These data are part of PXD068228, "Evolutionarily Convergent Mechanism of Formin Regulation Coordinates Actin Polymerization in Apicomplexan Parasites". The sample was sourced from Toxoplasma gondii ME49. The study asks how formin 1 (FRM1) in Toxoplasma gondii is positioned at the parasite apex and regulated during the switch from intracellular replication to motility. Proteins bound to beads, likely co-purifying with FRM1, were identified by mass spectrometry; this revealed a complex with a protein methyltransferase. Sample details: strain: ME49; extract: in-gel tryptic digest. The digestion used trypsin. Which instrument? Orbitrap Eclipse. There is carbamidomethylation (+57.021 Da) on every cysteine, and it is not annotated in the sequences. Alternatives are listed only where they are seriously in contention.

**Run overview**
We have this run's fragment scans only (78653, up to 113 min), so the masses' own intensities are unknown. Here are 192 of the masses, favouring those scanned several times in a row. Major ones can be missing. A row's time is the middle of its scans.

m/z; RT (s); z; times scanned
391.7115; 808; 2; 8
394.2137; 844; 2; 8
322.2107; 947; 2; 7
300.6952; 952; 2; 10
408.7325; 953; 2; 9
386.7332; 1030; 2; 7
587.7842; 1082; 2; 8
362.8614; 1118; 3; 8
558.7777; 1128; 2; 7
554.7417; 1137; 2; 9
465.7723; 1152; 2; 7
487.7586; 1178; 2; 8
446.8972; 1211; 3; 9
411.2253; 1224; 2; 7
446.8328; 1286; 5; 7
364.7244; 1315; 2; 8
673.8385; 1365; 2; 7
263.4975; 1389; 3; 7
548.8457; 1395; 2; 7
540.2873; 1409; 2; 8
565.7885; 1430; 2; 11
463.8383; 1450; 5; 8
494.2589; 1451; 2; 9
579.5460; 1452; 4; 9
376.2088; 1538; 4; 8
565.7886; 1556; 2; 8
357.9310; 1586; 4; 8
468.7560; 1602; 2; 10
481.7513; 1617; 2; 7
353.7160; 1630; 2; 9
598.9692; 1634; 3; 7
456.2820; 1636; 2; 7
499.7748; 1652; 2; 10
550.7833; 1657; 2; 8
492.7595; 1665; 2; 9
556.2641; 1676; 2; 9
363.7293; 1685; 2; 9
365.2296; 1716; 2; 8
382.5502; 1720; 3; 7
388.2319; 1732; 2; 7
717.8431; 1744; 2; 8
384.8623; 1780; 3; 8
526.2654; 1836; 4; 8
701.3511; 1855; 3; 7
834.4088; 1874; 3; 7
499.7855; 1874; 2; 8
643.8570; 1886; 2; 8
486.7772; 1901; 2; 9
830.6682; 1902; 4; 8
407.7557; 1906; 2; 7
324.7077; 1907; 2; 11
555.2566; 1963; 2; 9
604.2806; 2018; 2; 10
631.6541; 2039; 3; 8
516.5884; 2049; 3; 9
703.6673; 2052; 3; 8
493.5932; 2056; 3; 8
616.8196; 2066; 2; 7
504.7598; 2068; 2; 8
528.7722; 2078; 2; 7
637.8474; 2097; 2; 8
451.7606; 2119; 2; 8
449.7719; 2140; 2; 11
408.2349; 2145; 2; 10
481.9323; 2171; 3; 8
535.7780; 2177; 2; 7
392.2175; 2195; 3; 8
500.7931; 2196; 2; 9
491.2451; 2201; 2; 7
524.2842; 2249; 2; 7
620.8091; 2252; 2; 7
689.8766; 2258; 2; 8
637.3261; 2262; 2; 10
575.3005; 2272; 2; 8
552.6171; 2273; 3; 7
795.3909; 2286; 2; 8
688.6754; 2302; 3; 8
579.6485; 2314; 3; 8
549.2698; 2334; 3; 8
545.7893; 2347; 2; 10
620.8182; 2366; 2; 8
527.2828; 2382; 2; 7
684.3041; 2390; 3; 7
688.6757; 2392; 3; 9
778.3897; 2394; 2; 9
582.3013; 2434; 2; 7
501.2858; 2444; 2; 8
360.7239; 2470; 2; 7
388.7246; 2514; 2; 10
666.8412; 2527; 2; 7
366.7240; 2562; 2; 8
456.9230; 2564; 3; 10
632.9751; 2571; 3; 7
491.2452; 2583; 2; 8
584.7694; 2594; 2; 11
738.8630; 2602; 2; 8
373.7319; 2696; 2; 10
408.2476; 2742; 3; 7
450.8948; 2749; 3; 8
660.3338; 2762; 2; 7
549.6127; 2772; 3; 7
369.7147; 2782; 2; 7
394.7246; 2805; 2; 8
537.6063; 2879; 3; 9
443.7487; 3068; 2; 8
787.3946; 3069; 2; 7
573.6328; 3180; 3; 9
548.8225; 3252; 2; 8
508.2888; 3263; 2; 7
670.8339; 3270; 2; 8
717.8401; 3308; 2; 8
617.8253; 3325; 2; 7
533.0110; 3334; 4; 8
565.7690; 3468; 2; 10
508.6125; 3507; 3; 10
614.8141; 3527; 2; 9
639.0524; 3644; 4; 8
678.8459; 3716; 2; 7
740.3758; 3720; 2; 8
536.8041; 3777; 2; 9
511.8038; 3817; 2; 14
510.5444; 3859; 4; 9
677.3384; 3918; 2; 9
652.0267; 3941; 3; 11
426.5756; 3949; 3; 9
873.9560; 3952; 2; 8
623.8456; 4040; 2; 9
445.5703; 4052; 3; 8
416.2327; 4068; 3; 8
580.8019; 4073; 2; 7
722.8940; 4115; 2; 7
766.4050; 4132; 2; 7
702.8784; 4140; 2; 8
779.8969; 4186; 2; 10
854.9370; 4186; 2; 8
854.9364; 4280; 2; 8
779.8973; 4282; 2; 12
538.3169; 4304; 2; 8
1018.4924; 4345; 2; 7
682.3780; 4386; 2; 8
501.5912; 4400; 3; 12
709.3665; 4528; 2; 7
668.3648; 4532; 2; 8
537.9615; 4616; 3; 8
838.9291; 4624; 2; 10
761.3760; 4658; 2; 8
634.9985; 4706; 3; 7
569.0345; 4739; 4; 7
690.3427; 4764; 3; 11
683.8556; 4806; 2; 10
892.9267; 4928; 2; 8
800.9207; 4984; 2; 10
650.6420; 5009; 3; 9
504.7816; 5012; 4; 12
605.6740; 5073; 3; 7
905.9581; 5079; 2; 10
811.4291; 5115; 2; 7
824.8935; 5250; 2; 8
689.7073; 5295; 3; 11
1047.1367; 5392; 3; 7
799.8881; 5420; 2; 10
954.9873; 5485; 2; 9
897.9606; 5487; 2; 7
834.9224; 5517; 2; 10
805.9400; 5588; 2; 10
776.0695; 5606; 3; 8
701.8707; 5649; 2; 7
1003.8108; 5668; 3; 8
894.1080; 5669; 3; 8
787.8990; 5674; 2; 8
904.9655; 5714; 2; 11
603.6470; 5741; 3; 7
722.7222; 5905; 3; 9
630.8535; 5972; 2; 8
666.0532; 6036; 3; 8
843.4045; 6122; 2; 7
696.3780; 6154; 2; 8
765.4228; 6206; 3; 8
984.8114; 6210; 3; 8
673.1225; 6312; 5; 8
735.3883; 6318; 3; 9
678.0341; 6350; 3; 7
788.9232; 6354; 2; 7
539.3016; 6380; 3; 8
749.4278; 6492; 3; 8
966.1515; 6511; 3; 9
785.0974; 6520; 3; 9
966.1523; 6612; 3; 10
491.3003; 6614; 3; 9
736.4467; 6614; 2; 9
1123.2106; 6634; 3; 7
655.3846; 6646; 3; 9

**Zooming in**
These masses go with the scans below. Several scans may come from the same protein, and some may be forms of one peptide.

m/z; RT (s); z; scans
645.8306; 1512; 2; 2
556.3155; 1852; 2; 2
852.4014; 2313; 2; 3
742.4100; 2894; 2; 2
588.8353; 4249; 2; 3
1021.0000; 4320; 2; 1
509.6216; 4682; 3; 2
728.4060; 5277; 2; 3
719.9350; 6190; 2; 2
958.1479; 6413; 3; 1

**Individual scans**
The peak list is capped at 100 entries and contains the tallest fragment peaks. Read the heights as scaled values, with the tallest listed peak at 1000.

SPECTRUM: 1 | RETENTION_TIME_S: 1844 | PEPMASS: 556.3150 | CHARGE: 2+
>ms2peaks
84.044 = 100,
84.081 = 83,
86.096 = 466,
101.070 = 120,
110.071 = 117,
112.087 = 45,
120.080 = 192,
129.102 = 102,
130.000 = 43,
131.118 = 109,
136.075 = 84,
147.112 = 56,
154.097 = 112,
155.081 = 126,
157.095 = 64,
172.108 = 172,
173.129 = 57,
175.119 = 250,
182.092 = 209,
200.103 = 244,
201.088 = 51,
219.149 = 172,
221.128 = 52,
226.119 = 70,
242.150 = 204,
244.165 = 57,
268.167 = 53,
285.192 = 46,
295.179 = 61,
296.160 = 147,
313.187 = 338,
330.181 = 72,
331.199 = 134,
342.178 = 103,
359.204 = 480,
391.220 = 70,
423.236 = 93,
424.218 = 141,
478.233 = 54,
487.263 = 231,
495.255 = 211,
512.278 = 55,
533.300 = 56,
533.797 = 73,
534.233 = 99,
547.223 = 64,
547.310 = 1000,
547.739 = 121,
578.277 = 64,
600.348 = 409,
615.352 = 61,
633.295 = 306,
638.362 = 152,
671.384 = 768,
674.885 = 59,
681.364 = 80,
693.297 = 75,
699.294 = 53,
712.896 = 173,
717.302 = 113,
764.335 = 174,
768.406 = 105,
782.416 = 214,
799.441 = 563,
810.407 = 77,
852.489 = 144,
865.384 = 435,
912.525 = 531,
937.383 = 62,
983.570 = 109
Ranked matches:
  QALQALQPSR [0.99]
Fragment matches:
84.04: imm(Q-NH3)
86.10: imm(L/I)
101.07: a_1
112.09: imm(R-NH3)
172.11: a_2
175.12: y_1
182.09: b_2-H2O
200.10: b_2
226.12: int QP
242.15: int LQ
285.19: a_3
295.18: b_3-H2O
296.16: b_3-NH3
313.19: b_3
342.18: y_3-NH3
359.20: y_3
391.22: y_7-H2O²⁺
423.24: b_4-H2O
424.22: b_4-NH3
487.26: y_4
495.26: b_5-NH3
512.28: b_5
547.31: p-H2O²⁺
600.35: y_5
671.38: y_6
782.42: y_7-NH3
799.44: y_7
912.53: y_8
983.57: y_9

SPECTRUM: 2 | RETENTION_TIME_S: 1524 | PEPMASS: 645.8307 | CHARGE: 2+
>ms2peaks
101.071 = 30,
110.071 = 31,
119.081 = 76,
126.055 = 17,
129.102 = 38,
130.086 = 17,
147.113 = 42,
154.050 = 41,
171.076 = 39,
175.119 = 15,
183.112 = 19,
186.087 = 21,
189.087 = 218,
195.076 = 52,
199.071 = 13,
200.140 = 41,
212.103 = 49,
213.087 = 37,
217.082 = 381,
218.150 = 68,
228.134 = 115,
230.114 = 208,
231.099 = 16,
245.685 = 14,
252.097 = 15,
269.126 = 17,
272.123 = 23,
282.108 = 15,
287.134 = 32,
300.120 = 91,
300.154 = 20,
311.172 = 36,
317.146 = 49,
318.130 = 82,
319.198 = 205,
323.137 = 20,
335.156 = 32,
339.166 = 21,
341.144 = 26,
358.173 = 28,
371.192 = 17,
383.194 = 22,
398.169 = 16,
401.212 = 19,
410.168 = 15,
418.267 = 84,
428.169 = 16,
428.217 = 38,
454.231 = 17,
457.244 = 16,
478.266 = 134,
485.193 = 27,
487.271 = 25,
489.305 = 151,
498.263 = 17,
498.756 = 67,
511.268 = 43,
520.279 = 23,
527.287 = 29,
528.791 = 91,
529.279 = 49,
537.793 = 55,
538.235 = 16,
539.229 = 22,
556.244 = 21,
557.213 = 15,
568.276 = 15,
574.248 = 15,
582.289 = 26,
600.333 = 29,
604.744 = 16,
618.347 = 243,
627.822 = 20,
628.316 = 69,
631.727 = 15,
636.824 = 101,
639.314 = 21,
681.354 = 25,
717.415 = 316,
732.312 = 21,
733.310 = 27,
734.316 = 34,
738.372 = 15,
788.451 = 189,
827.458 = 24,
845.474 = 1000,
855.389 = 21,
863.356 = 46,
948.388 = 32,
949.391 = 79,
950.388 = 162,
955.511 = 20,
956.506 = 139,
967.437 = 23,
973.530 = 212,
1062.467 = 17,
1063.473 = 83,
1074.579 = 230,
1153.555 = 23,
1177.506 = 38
Ranked matches:
  SETQGAVEAVTAK [0.99]
Fragment matches:
101.07: imm(Q)
129.10: y_1-H2O
130.09: y_1-NH3
147.11: y_1
186.09: int QG
189.09: a_2
199.07: b_2-H2O
200.14: y_2-H2O
212.10: int TQ-H2O
213.09: int ET-H2O
217.08: b_2
218.15: y_2
228.13: int GAV
230.11: int TQ
231.10: int ET
269.13: int TQG-H2O
287.13: int TQG
300.12: b_3-H2O
300.15: int AVE
318.13: b_3
319.20: y_3
358.17: int TQGA
371.19: int AVEA
418.27: y_4
478.27: y_10-H2O²⁺
487.27: y_10²⁺
489.31: y_5
528.79: y_11-H2O²⁺
529.28: y_11-NH3²⁺
537.79: y_11²⁺
574.25: b_6
600.33: y_6-H2O
618.35: y_6
636.82: p-H2O²⁺
717.42: y_7
788.45: y_8
827.46: y_9-H2O
845.47: y_9
855.39: b_9-H2O
956.51: y_10-NH3
973.53: y_10
1074.58: y_11

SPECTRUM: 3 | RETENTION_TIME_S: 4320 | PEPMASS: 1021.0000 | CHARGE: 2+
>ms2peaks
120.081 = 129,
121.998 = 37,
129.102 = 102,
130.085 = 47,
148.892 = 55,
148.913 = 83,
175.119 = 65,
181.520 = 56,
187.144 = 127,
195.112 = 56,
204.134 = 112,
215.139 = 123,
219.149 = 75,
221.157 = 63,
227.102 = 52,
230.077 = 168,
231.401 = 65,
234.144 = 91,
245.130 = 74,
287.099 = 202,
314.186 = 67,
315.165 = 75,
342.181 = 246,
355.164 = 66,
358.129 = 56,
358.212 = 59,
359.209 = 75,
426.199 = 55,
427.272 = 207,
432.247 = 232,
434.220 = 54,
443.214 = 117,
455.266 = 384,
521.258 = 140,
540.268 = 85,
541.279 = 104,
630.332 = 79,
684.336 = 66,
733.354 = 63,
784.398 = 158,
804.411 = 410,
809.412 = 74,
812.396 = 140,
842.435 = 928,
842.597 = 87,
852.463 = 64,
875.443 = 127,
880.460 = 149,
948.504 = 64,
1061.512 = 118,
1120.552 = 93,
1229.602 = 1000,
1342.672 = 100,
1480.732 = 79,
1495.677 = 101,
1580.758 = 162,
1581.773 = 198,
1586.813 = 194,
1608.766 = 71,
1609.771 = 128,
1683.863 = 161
Ranked matches:
  NDGAPPFLPAGEAPSVSTEGK [0.99]
Fragment matches:
120.08: imm(F)
129.10: y_1-H2O
130.09: y_1-NH3
195.11: int PP
204.13: y_2
230.08: b_2
245.13: int PF
287.10: b_3
315.17: y_3-H2O
342.18: int PPF
355.16: int PAGE
358.21: int PFL
426.20: int PAGEA
434.22: y_4
455.27: int PPFL
521.26: y_5
784.40: a_8
804.41: y_8
812.40: b_8
842.44: y_17²⁺
875.44: y_9
1061.51: y_11
1229.60: y_13
1586.81: y_16
1683.86: y_17

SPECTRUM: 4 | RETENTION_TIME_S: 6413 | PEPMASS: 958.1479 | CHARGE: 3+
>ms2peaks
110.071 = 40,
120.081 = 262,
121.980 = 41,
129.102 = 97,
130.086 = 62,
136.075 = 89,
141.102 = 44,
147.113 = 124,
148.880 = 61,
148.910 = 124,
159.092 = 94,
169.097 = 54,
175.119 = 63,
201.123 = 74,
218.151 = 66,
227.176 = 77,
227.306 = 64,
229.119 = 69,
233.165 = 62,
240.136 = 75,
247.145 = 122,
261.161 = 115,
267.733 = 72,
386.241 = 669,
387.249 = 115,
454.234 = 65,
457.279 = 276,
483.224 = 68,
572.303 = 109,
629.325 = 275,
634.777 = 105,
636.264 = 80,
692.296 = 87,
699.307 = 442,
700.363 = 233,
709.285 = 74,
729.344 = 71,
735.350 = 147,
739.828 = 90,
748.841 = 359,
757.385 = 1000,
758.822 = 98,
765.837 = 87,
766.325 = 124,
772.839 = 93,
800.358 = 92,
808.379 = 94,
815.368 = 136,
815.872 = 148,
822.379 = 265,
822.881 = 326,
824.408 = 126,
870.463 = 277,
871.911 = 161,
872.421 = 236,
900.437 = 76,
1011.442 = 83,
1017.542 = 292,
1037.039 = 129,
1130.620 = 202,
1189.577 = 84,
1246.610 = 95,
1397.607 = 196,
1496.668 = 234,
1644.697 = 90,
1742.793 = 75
Ranked matches:
  LLCNSHVGEEEEVFVLFLGAGDAPAAK [0.99]
Fragment matches:
110.07: imm(H)
120.08: imm(F)
129.10: y_1-H2O
130.09: y_1-NH3
141.10: int AP-CO
147.11: y_1
169.10: int AP
201.12: y_2-NH3
218.15: y_2
227.18: b_2
229.12: int EV
233.17: int LF-CO
240.14: int APA
247.15: int VF
261.16: int LF
386.24: y_4
457.28: y_5
572.30: y_6
629.33: y_7
634.78: b_11²⁺
699.31: b_12²⁺
700.36: y_8
739.83: b_13-H2O²⁺
748.84: b_13²⁺
757.39: y_9
822.38: b_14²⁺
822.88: b_14²⁺+i
824.41: b_7
870.46: y_10
871.91: b_15²⁺
872.42: b_15²⁺+i
1017.54: y_11
1130.62: y_12
1397.61: b_12
1496.67: b_13
1742.79: b_15

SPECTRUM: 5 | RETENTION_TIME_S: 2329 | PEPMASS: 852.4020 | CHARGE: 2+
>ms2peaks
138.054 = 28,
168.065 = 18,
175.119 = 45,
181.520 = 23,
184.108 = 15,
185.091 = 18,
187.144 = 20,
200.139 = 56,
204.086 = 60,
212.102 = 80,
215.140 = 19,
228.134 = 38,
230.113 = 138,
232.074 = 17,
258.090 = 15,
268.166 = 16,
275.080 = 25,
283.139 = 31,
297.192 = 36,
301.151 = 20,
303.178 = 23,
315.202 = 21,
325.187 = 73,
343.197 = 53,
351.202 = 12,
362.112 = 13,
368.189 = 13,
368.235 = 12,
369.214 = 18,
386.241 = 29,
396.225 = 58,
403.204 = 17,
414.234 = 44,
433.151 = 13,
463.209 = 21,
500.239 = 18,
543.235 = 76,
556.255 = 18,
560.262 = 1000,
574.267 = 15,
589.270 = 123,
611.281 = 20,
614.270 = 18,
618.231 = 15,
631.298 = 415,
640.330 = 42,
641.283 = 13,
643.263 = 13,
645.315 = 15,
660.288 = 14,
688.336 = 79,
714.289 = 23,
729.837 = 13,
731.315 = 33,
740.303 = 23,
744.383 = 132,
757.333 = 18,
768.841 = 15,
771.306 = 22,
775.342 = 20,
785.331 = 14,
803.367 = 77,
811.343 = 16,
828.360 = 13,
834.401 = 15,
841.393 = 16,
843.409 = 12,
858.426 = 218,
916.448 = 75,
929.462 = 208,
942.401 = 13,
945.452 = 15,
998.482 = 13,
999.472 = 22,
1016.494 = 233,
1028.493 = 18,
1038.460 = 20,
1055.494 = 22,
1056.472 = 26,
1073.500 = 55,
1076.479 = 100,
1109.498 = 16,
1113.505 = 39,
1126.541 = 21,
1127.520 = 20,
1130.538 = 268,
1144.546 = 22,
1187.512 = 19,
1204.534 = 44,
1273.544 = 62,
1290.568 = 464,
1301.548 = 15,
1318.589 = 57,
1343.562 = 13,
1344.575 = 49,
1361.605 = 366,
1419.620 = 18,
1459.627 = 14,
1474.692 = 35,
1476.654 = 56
Ranked matches:
  GATLACNSANLAPCQR [0.99]
Fragment matches:
175.12: y_1
187.14: int TL-CO
200.14: int NL-CO
212.10: b_3-H2O
215.14: int TL
228.13: int NL
230.11: b_3
232.07: int AC
258.09: int PC
275.08: int CN
303.18: y_2
315.20: a_4
325.19: b_4-H2O
343.20: b_4
362.11: int CNS
386.24: a_5
396.23: b_5-H2O
414.23: b_5
433.15: int ACNS
463.21: y_3
500.24: y_9-NH3²⁺
543.24: y_4-NH3
556.26: b_6-H2O
560.26: y_4
574.27: b_6
614.27: y_5-NH3
631.30: y_5
744.38: y_6
757.33: b_8-H2O
775.34: b_8
828.36: b_9-H2O
841.39: y_7-NH3
858.43: y_7
929.46: y_8
998.48: y_9-H2O
999.47: y_9-NH3
1016.49: y_9
1055.49: b_11-H2O
1056.47: b_11-NH3
1073.50: b_11
1113.51: y_10-NH3
1126.54: b_12-H2O
1127.52: b_12-NH3
1130.54: y_10
1144.55: b_12
1273.54: y_11-NH3
1290.57: y_11
1344.58: y_12-NH3
1361.61: y_12
1474.69: y_13

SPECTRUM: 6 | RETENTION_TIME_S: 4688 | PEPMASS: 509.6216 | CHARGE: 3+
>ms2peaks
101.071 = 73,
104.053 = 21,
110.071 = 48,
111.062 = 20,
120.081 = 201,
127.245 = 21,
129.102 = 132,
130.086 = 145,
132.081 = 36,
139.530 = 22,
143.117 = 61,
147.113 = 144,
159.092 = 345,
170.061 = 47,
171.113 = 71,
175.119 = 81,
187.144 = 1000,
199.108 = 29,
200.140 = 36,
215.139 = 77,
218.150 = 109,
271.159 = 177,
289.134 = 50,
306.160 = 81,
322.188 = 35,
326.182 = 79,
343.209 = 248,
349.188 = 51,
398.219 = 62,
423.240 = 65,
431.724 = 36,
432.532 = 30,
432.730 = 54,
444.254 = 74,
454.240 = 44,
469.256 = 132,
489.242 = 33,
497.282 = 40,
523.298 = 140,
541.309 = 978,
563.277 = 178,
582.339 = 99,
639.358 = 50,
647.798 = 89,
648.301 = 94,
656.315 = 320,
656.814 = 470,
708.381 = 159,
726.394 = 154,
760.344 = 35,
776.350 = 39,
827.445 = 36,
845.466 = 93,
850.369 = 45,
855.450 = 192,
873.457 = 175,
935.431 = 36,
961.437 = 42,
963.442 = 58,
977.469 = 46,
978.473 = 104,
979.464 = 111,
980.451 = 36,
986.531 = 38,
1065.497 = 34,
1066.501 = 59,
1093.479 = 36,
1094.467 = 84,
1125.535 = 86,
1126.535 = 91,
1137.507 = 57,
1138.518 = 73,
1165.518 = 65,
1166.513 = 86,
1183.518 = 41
Ranked matches:
  FLHALGSFIPTPAR [0.99]
Fragment matches:
110.07: imm(H)
120.08: imm(F)
175.12: y_1
271.16: y_5²⁺
322.19: int LHA
326.18: y_3-NH3
343.21: y_3
398.22: b_3
444.25: y_4
469.26: b_4
523.30: y_5-H2O
541.31: y_5
582.34: b_5
639.36: b_6
708.38: b_7-H2O
726.39: b_7
845.47: a_8
855.45: b_8-H2O
873.46: b_8

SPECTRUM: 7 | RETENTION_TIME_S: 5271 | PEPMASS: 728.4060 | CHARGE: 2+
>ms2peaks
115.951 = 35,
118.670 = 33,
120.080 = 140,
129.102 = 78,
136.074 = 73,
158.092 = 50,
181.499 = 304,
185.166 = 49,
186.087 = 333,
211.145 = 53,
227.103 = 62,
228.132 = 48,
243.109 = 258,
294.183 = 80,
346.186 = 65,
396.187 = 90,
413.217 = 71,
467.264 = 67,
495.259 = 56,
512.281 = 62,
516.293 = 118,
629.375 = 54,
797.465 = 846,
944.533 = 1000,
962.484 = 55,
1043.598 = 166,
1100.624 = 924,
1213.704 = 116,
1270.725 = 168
Ranked matches:
  NAGLGVFPALGIGNR [0.99]
Fragment matches:
120.08: imm(F)
158.09: a_2
186.09: b_2
243.11: b_3
346.19: y_3
396.19: b_5-NH3
413.22: b_5
495.26: b_6-NH3
512.28: b_6
516.29: y_5
629.38: y_6
797.47: y_8
944.53: y_9
1043.60: y_10
1100.62: y_11
1213.70: y_12
1270.73: y_13

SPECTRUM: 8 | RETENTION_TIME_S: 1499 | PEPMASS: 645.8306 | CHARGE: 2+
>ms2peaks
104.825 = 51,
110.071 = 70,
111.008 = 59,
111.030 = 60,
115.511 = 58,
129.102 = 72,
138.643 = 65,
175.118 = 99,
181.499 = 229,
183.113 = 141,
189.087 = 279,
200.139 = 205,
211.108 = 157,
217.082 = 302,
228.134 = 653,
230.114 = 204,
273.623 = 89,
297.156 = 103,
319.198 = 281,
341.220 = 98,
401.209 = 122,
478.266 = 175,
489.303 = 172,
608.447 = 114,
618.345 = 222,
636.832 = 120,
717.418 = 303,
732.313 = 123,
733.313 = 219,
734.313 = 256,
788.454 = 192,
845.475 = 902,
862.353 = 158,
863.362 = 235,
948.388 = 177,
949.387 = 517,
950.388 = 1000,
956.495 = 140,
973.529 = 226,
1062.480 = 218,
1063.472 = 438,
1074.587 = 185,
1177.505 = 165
Same precursor as scan 2 and at about the same time. The peaks in common include scan 2's y_3, y_5, y_6, y_7, y_8, y_9, y_10 and y_11.
Ranked matches:
  SETQGAVEAVTAK [0.99]
Fragment matches:
129.10: y_1-H2O
189.09: a_2
200.14: y_2-H2O
217.08: b_2
228.13: int GAV
319.20: y_3
478.27: y_10-H2O²⁺
489.30: y_5
618.35: y_6
636.83: p-H2O²⁺
717.42: y_7
788.45: y_8
845.48: y_9
956.50: y_10-NH3
973.53: y_10
1074.59: y_11

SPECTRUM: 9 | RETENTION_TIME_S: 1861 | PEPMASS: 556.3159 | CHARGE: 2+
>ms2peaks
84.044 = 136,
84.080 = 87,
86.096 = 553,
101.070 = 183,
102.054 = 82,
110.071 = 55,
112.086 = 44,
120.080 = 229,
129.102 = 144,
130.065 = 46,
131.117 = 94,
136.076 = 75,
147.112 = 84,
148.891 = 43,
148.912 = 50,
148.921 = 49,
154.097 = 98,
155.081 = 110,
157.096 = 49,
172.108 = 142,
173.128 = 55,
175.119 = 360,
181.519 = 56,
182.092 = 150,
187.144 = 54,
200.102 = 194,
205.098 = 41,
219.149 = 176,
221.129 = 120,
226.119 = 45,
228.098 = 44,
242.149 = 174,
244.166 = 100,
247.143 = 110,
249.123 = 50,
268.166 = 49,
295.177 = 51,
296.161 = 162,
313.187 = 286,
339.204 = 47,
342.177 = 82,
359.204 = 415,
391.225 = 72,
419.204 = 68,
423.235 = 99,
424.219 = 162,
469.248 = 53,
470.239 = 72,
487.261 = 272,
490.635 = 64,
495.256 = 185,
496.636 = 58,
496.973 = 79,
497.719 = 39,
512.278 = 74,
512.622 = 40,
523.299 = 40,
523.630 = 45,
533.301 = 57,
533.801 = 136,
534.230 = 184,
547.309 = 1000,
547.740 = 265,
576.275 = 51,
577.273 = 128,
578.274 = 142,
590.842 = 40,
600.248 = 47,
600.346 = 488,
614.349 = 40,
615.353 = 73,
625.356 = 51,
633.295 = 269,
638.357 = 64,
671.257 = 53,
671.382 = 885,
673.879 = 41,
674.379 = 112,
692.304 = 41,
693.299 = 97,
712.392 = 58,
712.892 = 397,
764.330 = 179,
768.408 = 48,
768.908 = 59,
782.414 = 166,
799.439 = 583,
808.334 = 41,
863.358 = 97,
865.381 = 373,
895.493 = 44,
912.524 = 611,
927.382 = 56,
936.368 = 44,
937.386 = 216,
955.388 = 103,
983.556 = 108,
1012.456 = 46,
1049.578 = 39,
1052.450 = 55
Same precursor as scan 1 and at about the same time. Recurring here: that scan's y_1, y_3, y_4, y_5, y_6, y_7, y_8 and y_9.
Ranked matches:
  QALQALQPSR [0.99]
Fragment matches:
84.04: imm(Q-NH3)
86.10: imm(L/I)
101.07: a_1
112.09: imm(R-NH3)
172.11: a_2
175.12: y_1
182.09: b_2-H2O
200.10: b_2
226.12: int QP
242.15: int LQ
295.18: b_3-H2O
296.16: b_3-NH3
313.19: b_3
339.20: int LQP
342.18: y_3-NH3
359.20: y_3
423.24: b_4-H2O
424.22: b_4-NH3
469.25: y_4-H2O
470.24: y_4-NH3
487.26: y_4
495.26: b_5-NH3
512.28: b_5
547.31: p-H2O²⁺
600.35: y_5
671.38: y_6
782.41: y_7-NH3
799.44: y_7
895.49: y_8-NH3
912.52: y_8
983.56: y_9
Likely also present: VFTMGAENSR (2+, m/z 556.26): b_2 247.14, y_5 576.28, y_6 633.30, y_7 764.33, y_8 865.38, y_9 1012.46

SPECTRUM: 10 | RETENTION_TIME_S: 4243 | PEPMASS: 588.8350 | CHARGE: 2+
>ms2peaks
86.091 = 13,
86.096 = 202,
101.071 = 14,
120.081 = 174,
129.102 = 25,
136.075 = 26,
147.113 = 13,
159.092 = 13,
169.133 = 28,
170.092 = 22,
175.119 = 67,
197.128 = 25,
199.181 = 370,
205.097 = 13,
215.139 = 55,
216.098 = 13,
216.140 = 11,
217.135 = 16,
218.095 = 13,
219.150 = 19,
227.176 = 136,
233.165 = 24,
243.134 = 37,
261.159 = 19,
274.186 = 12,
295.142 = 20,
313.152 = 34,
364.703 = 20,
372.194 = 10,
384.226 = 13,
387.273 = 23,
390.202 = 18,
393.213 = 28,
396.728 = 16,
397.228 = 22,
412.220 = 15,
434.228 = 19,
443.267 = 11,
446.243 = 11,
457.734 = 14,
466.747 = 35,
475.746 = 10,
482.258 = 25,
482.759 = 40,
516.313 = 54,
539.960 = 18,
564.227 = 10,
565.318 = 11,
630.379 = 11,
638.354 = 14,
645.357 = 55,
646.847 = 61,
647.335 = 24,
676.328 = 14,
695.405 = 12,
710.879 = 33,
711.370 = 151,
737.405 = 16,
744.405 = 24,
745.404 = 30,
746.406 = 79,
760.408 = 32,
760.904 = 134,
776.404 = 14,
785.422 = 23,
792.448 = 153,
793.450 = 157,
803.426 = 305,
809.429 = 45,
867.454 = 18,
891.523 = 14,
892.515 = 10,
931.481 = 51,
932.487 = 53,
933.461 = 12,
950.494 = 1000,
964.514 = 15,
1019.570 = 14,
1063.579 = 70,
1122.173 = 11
Ranked matches:
  IIFGTEEIVR [0.99]
Fragment matches:
86.10: imm(L/I)
120.08: imm(F)
175.12: y_1
199.18: a_2
205.10: int FG
215.14: int EI-CO
227.18: b_2
233.17: int IF-CO
243.13: int EI
261.16: int IF
274.19: y_2
364.70: y_6-H2O²⁺
387.27: y_3
393.21: y_7-H2O²⁺
466.75: y_8-H2O²⁺
475.75: y_8²⁺
516.31: y_4
645.36: y_5
746.41: y_6
785.42: y_7-H2O
803.43: y_7
932.49: y_8-H2O
933.46: y_8-NH3
950.49: y_8
1063.58: y_9

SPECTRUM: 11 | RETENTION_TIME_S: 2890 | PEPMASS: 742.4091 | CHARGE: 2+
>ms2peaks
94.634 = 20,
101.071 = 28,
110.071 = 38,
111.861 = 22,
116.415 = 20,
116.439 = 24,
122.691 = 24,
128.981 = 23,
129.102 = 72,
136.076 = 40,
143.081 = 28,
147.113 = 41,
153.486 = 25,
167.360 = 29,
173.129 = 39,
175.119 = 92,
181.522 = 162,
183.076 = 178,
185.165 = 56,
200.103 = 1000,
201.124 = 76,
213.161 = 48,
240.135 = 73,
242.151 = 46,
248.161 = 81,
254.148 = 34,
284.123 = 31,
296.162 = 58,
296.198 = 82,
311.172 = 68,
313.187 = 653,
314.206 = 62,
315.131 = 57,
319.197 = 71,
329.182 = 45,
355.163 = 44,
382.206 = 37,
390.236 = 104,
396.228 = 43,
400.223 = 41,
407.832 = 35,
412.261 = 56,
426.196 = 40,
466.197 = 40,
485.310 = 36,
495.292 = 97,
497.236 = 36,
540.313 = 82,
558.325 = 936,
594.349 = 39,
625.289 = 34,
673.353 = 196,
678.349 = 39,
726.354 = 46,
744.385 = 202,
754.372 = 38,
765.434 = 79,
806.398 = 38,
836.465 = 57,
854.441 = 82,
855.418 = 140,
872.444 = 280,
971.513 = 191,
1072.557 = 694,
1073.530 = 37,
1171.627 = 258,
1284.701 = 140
Ranked matches:
  AQLVTVQADPAAATK [0.99]
Fragment matches:
101.07: imm(Q)
129.10: y_1-H2O
143.08: int AA
147.11: y_1
173.13: int VT-CO
183.08: b_2-NH3
185.17: int LV-CO
200.10: b_2
201.12: int VT
213.16: int LV
240.14: int PAA
242.15: int QL
248.16: y_2
284.12: int ADP
296.16: b_3-NH3
296.20: int LVT-H2O
311.17: int PAAA
313.19: b_3
314.21: int LVT
315.13: int QAD
319.20: y_3
329.18: int TVQ
355.16: int ADPA
390.24: y_4
412.26: b_4
495.29: b_5-H2O
540.31: y_6-H2O
558.33: y_6
673.35: y_7
744.39: y_8
854.44: y_9-H2O
855.42: y_9-NH3
872.44: y_9
971.51: y_10
1072.56: y_11
1171.63: y_12
1284.70: y_13

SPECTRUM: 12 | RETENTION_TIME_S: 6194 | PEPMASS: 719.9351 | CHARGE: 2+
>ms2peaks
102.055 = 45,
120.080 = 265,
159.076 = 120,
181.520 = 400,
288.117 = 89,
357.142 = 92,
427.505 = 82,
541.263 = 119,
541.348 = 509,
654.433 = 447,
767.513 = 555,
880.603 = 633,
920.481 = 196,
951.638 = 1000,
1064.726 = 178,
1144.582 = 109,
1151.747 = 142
Ranked matches:
  TGESLALLLPVGLR [0.99]
Fragment matches:
102.06: imm(E)
159.08: b_2
288.12: b_3
357.14: b_4-H2O
541.26: b_6-H2O
541.35: y_5
654.43: y_6
767.51: y_7
880.60: y_8
951.64: y_9
1064.73: y_10
1151.75: y_11

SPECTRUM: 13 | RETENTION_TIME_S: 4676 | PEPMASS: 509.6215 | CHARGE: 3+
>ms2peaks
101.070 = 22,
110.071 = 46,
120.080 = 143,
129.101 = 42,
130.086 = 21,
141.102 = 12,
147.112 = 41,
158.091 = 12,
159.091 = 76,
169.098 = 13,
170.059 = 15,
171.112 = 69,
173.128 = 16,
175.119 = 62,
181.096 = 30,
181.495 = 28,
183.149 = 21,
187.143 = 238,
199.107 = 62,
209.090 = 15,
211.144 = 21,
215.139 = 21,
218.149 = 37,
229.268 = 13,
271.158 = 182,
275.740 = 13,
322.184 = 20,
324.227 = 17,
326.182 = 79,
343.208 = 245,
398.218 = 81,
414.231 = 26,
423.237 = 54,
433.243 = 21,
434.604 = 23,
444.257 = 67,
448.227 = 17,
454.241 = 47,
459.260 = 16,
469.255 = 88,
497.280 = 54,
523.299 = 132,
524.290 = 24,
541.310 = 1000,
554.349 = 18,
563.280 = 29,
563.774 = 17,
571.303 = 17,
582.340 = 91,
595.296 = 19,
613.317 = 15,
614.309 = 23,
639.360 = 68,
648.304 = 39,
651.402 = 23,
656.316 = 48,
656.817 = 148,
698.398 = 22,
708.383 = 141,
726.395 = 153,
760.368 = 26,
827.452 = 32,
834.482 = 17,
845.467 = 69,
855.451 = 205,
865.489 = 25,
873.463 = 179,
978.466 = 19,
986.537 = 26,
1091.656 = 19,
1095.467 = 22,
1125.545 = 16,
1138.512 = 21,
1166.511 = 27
The same precursor as scan 6 and at about the same time. The peaks in common include that scan's b_6, b_7, b_8, y_1, y_3, y_4, y_5 and y_5²⁺.
Ranked matches:
  FLHALGSFIPTPAR [0.99]
Fragment matches:
110.07: imm(H)
120.08: imm(F)
141.10: int PA-CO
158.09: y_1-NH3
169.10: int PA
171.11: int LG
175.12: y_1
181.10: int PT-H2O
183.15: int IP-CO
199.11: int PT
211.14: int IP
271.16: y_5²⁺
322.18: int LHA
326.18: y_3-NH3
343.21: y_3
398.22: b_3
444.26: y_4
459.26: int FIPT
469.26: b_4
523.30: y_5-H2O
541.31: y_5
582.34: b_5
639.36: b_6
698.40: a_7
708.38: b_7-H2O
726.40: b_7
845.47: a_8
855.45: b_8-H2O
873.46: b_8
986.54: b_9

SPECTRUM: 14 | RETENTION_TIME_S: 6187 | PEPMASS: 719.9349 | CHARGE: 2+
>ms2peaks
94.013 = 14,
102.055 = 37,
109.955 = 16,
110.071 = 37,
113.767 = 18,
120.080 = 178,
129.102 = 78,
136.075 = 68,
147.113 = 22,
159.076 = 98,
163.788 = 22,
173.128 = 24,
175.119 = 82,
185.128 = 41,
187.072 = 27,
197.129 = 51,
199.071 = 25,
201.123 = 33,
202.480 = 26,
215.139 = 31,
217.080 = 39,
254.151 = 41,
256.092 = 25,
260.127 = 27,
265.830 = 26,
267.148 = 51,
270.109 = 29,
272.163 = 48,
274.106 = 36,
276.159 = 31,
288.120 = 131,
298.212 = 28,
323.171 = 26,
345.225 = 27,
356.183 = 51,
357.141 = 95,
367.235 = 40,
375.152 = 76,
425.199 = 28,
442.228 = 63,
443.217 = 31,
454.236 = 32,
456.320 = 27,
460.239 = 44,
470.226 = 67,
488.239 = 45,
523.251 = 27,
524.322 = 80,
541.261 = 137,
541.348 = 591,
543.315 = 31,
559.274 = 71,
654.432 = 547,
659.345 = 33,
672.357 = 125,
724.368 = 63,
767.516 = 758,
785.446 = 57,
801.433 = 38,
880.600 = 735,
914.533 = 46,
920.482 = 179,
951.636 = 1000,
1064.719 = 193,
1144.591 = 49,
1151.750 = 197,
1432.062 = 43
The same precursor as scan 12 and at about the same time. Recurring here: that scan's b_3, y_5, y_6, y_7, y_8, y_9, y_10 and y_11.
Ranked matches:
  TGESLALLLPVGLR [0.99]
Fragment matches:
102.06: imm(E)
159.08: b_2
173.13: int SL-CO
175.12: y_1
185.13: int LA
187.07: int GE
197.13: int PV
199.07: int ES-H2O
201.12: int SL
217.08: int ES
254.15: int PVG
256.09: int GES-H2O
260.13: a_3
270.11: b_3-H2O
272.16: int SLA
274.11: int GES
288.12: b_3
298.21: int LAL
345.23: y_3
357.14: b_4-H2O
367.24: int LPVG
375.15: b_4
460.24: a_5
470.23: b_5-H2O
488.24: b_5
524.32: y_5-NH3
541.26: b_6-H2O
541.35: y_5
559.27: b_6
654.43: y_6
672.36: b_7
767.52: y_7
785.45: b_8
880.60: y_8
951.64: y_9
1064.72: y_10
1151.75: y_11

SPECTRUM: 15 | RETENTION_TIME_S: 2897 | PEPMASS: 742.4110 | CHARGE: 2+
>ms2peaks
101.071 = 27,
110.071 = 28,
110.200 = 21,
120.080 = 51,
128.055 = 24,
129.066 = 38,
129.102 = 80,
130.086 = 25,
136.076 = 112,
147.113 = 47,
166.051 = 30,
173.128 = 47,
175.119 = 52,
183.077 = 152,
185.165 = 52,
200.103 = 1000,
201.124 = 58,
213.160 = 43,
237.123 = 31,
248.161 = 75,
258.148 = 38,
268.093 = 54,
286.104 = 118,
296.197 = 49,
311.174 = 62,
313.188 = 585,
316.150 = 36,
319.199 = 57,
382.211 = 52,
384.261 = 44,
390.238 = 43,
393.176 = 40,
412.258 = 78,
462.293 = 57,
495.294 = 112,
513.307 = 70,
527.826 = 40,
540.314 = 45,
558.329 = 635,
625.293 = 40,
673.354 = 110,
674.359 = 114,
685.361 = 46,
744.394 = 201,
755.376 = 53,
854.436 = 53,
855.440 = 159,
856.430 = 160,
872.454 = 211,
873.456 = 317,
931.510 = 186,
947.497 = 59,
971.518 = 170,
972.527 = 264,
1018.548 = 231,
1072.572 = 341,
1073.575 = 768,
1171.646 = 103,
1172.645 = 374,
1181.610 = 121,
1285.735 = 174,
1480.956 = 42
Same precursor as scan 11 and at about the same time. The peaks in common include scan 11's y_4, y_6, y_7, y_8, y_9, y_10, y_11 and y_12.
Ranked matches:
  AQLVTVQADPAAATK [0.99]
Fragment matches:
101.07: imm(Q)
129.10: y_1-H2O
130.09: y_1-NH3
147.11: y_1
173.13: int VT-CO
183.08: b_2-NH3
185.17: int LV-CO
200.10: b_2
201.12: int VT
213.16: int LV
248.16: y_2
311.17: int PAAA
313.19: b_3
319.20: y_3
384.26: a_4
390.24: y_4
412.26: b_4
495.29: b_5-H2O
513.31: b_5
540.31: y_6-H2O
558.33: y_6
673.35: y_7
744.39: y_8
854.44: y_9-H2O
872.45: y_9
971.52: y_10
1072.57: y_11
1171.65: y_12

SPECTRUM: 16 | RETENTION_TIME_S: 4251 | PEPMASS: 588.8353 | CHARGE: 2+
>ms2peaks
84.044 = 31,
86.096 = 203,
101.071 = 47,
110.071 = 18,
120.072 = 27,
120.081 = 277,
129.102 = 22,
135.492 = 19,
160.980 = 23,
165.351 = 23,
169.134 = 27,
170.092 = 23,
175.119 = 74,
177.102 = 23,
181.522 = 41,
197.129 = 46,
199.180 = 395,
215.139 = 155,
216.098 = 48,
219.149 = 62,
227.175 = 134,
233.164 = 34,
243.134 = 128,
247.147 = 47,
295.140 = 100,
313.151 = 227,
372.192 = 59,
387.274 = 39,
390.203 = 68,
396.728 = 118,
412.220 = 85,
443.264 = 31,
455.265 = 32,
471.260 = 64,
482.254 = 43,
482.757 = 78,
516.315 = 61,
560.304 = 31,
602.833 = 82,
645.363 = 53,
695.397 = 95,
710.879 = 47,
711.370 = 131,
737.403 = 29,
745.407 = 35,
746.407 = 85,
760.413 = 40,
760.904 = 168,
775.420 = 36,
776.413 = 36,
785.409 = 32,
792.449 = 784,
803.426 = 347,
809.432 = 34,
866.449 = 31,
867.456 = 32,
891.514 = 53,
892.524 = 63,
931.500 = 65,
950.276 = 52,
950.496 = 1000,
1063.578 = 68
The same precursor as scan 10 and at about the same time. Recurring here: scan 10's y_1, y_3, y_4, y_5, y_6, y_7, y_8 and y_9.
Ranked matches:
  IIFGTEEIVR [0.99]
Fragment matches:
84.04: imm(E-H2O)
86.10: imm(L/I)
120.08: imm(F)
175.12: y_1
199.18: a_2
227.18: b_2
387.27: y_3
516.32: y_4
645.36: y_5
746.41: y_6
785.41: y_7-H2O
803.43: y_7
950.50: y_8
1063.58: y_9
Likely also present: ELFVAPSQVPGAAAHLR (3+, m/z 588.33): b_2 243.13, b_3 390.20, y_7 695.40, y_8 792.45, y_9 891.51

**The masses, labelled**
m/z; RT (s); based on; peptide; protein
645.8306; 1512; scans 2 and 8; SETQGAVEAVTAK; Uncharacterized protein (S8GK08)
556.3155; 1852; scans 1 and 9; QALQALQPSR; Uncharacterized protein (S8GK08)
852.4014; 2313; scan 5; GATLACNSANLAPCQR; Uncharacterized protein (S8GK08)
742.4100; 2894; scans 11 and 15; AQLVTVQADPAAATK; Uncharacterized protein (S8GK08)
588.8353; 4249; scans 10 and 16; IIFGTEEIVR; Uncharacterized protein (S8GK08)
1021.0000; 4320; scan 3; NDGAPPFLPAGEAPSVSTEGK; Uncharacterized protein (S8GK08)
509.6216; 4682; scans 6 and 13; FLHALGSFIPTPAR; Uncharacterized protein (S8GK08)
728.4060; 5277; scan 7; NAGLGVFPALGIGNR; Uncharacterized protein (S8GK08)
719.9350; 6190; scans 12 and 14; TGESLALLLPVGLR; Uncharacterized protein (S8GK08)
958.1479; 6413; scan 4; LLCNSHVGEEEEVFVLFLGAGDAPAAK; Uncharacterized protein (S8GK08)

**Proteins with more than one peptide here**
- Scans 1, 2, 3, 4, 5, 6, 7, 8, 9, 10, 11, 12, 13, 14, 15 and 16: 10 peptides of Uncharacterized protein (TGME49_297900, S8GK08). These scans cover residues 165-191, 294-306, 386-400, 485-523, 526-556 and 574-603 of its 763 residues.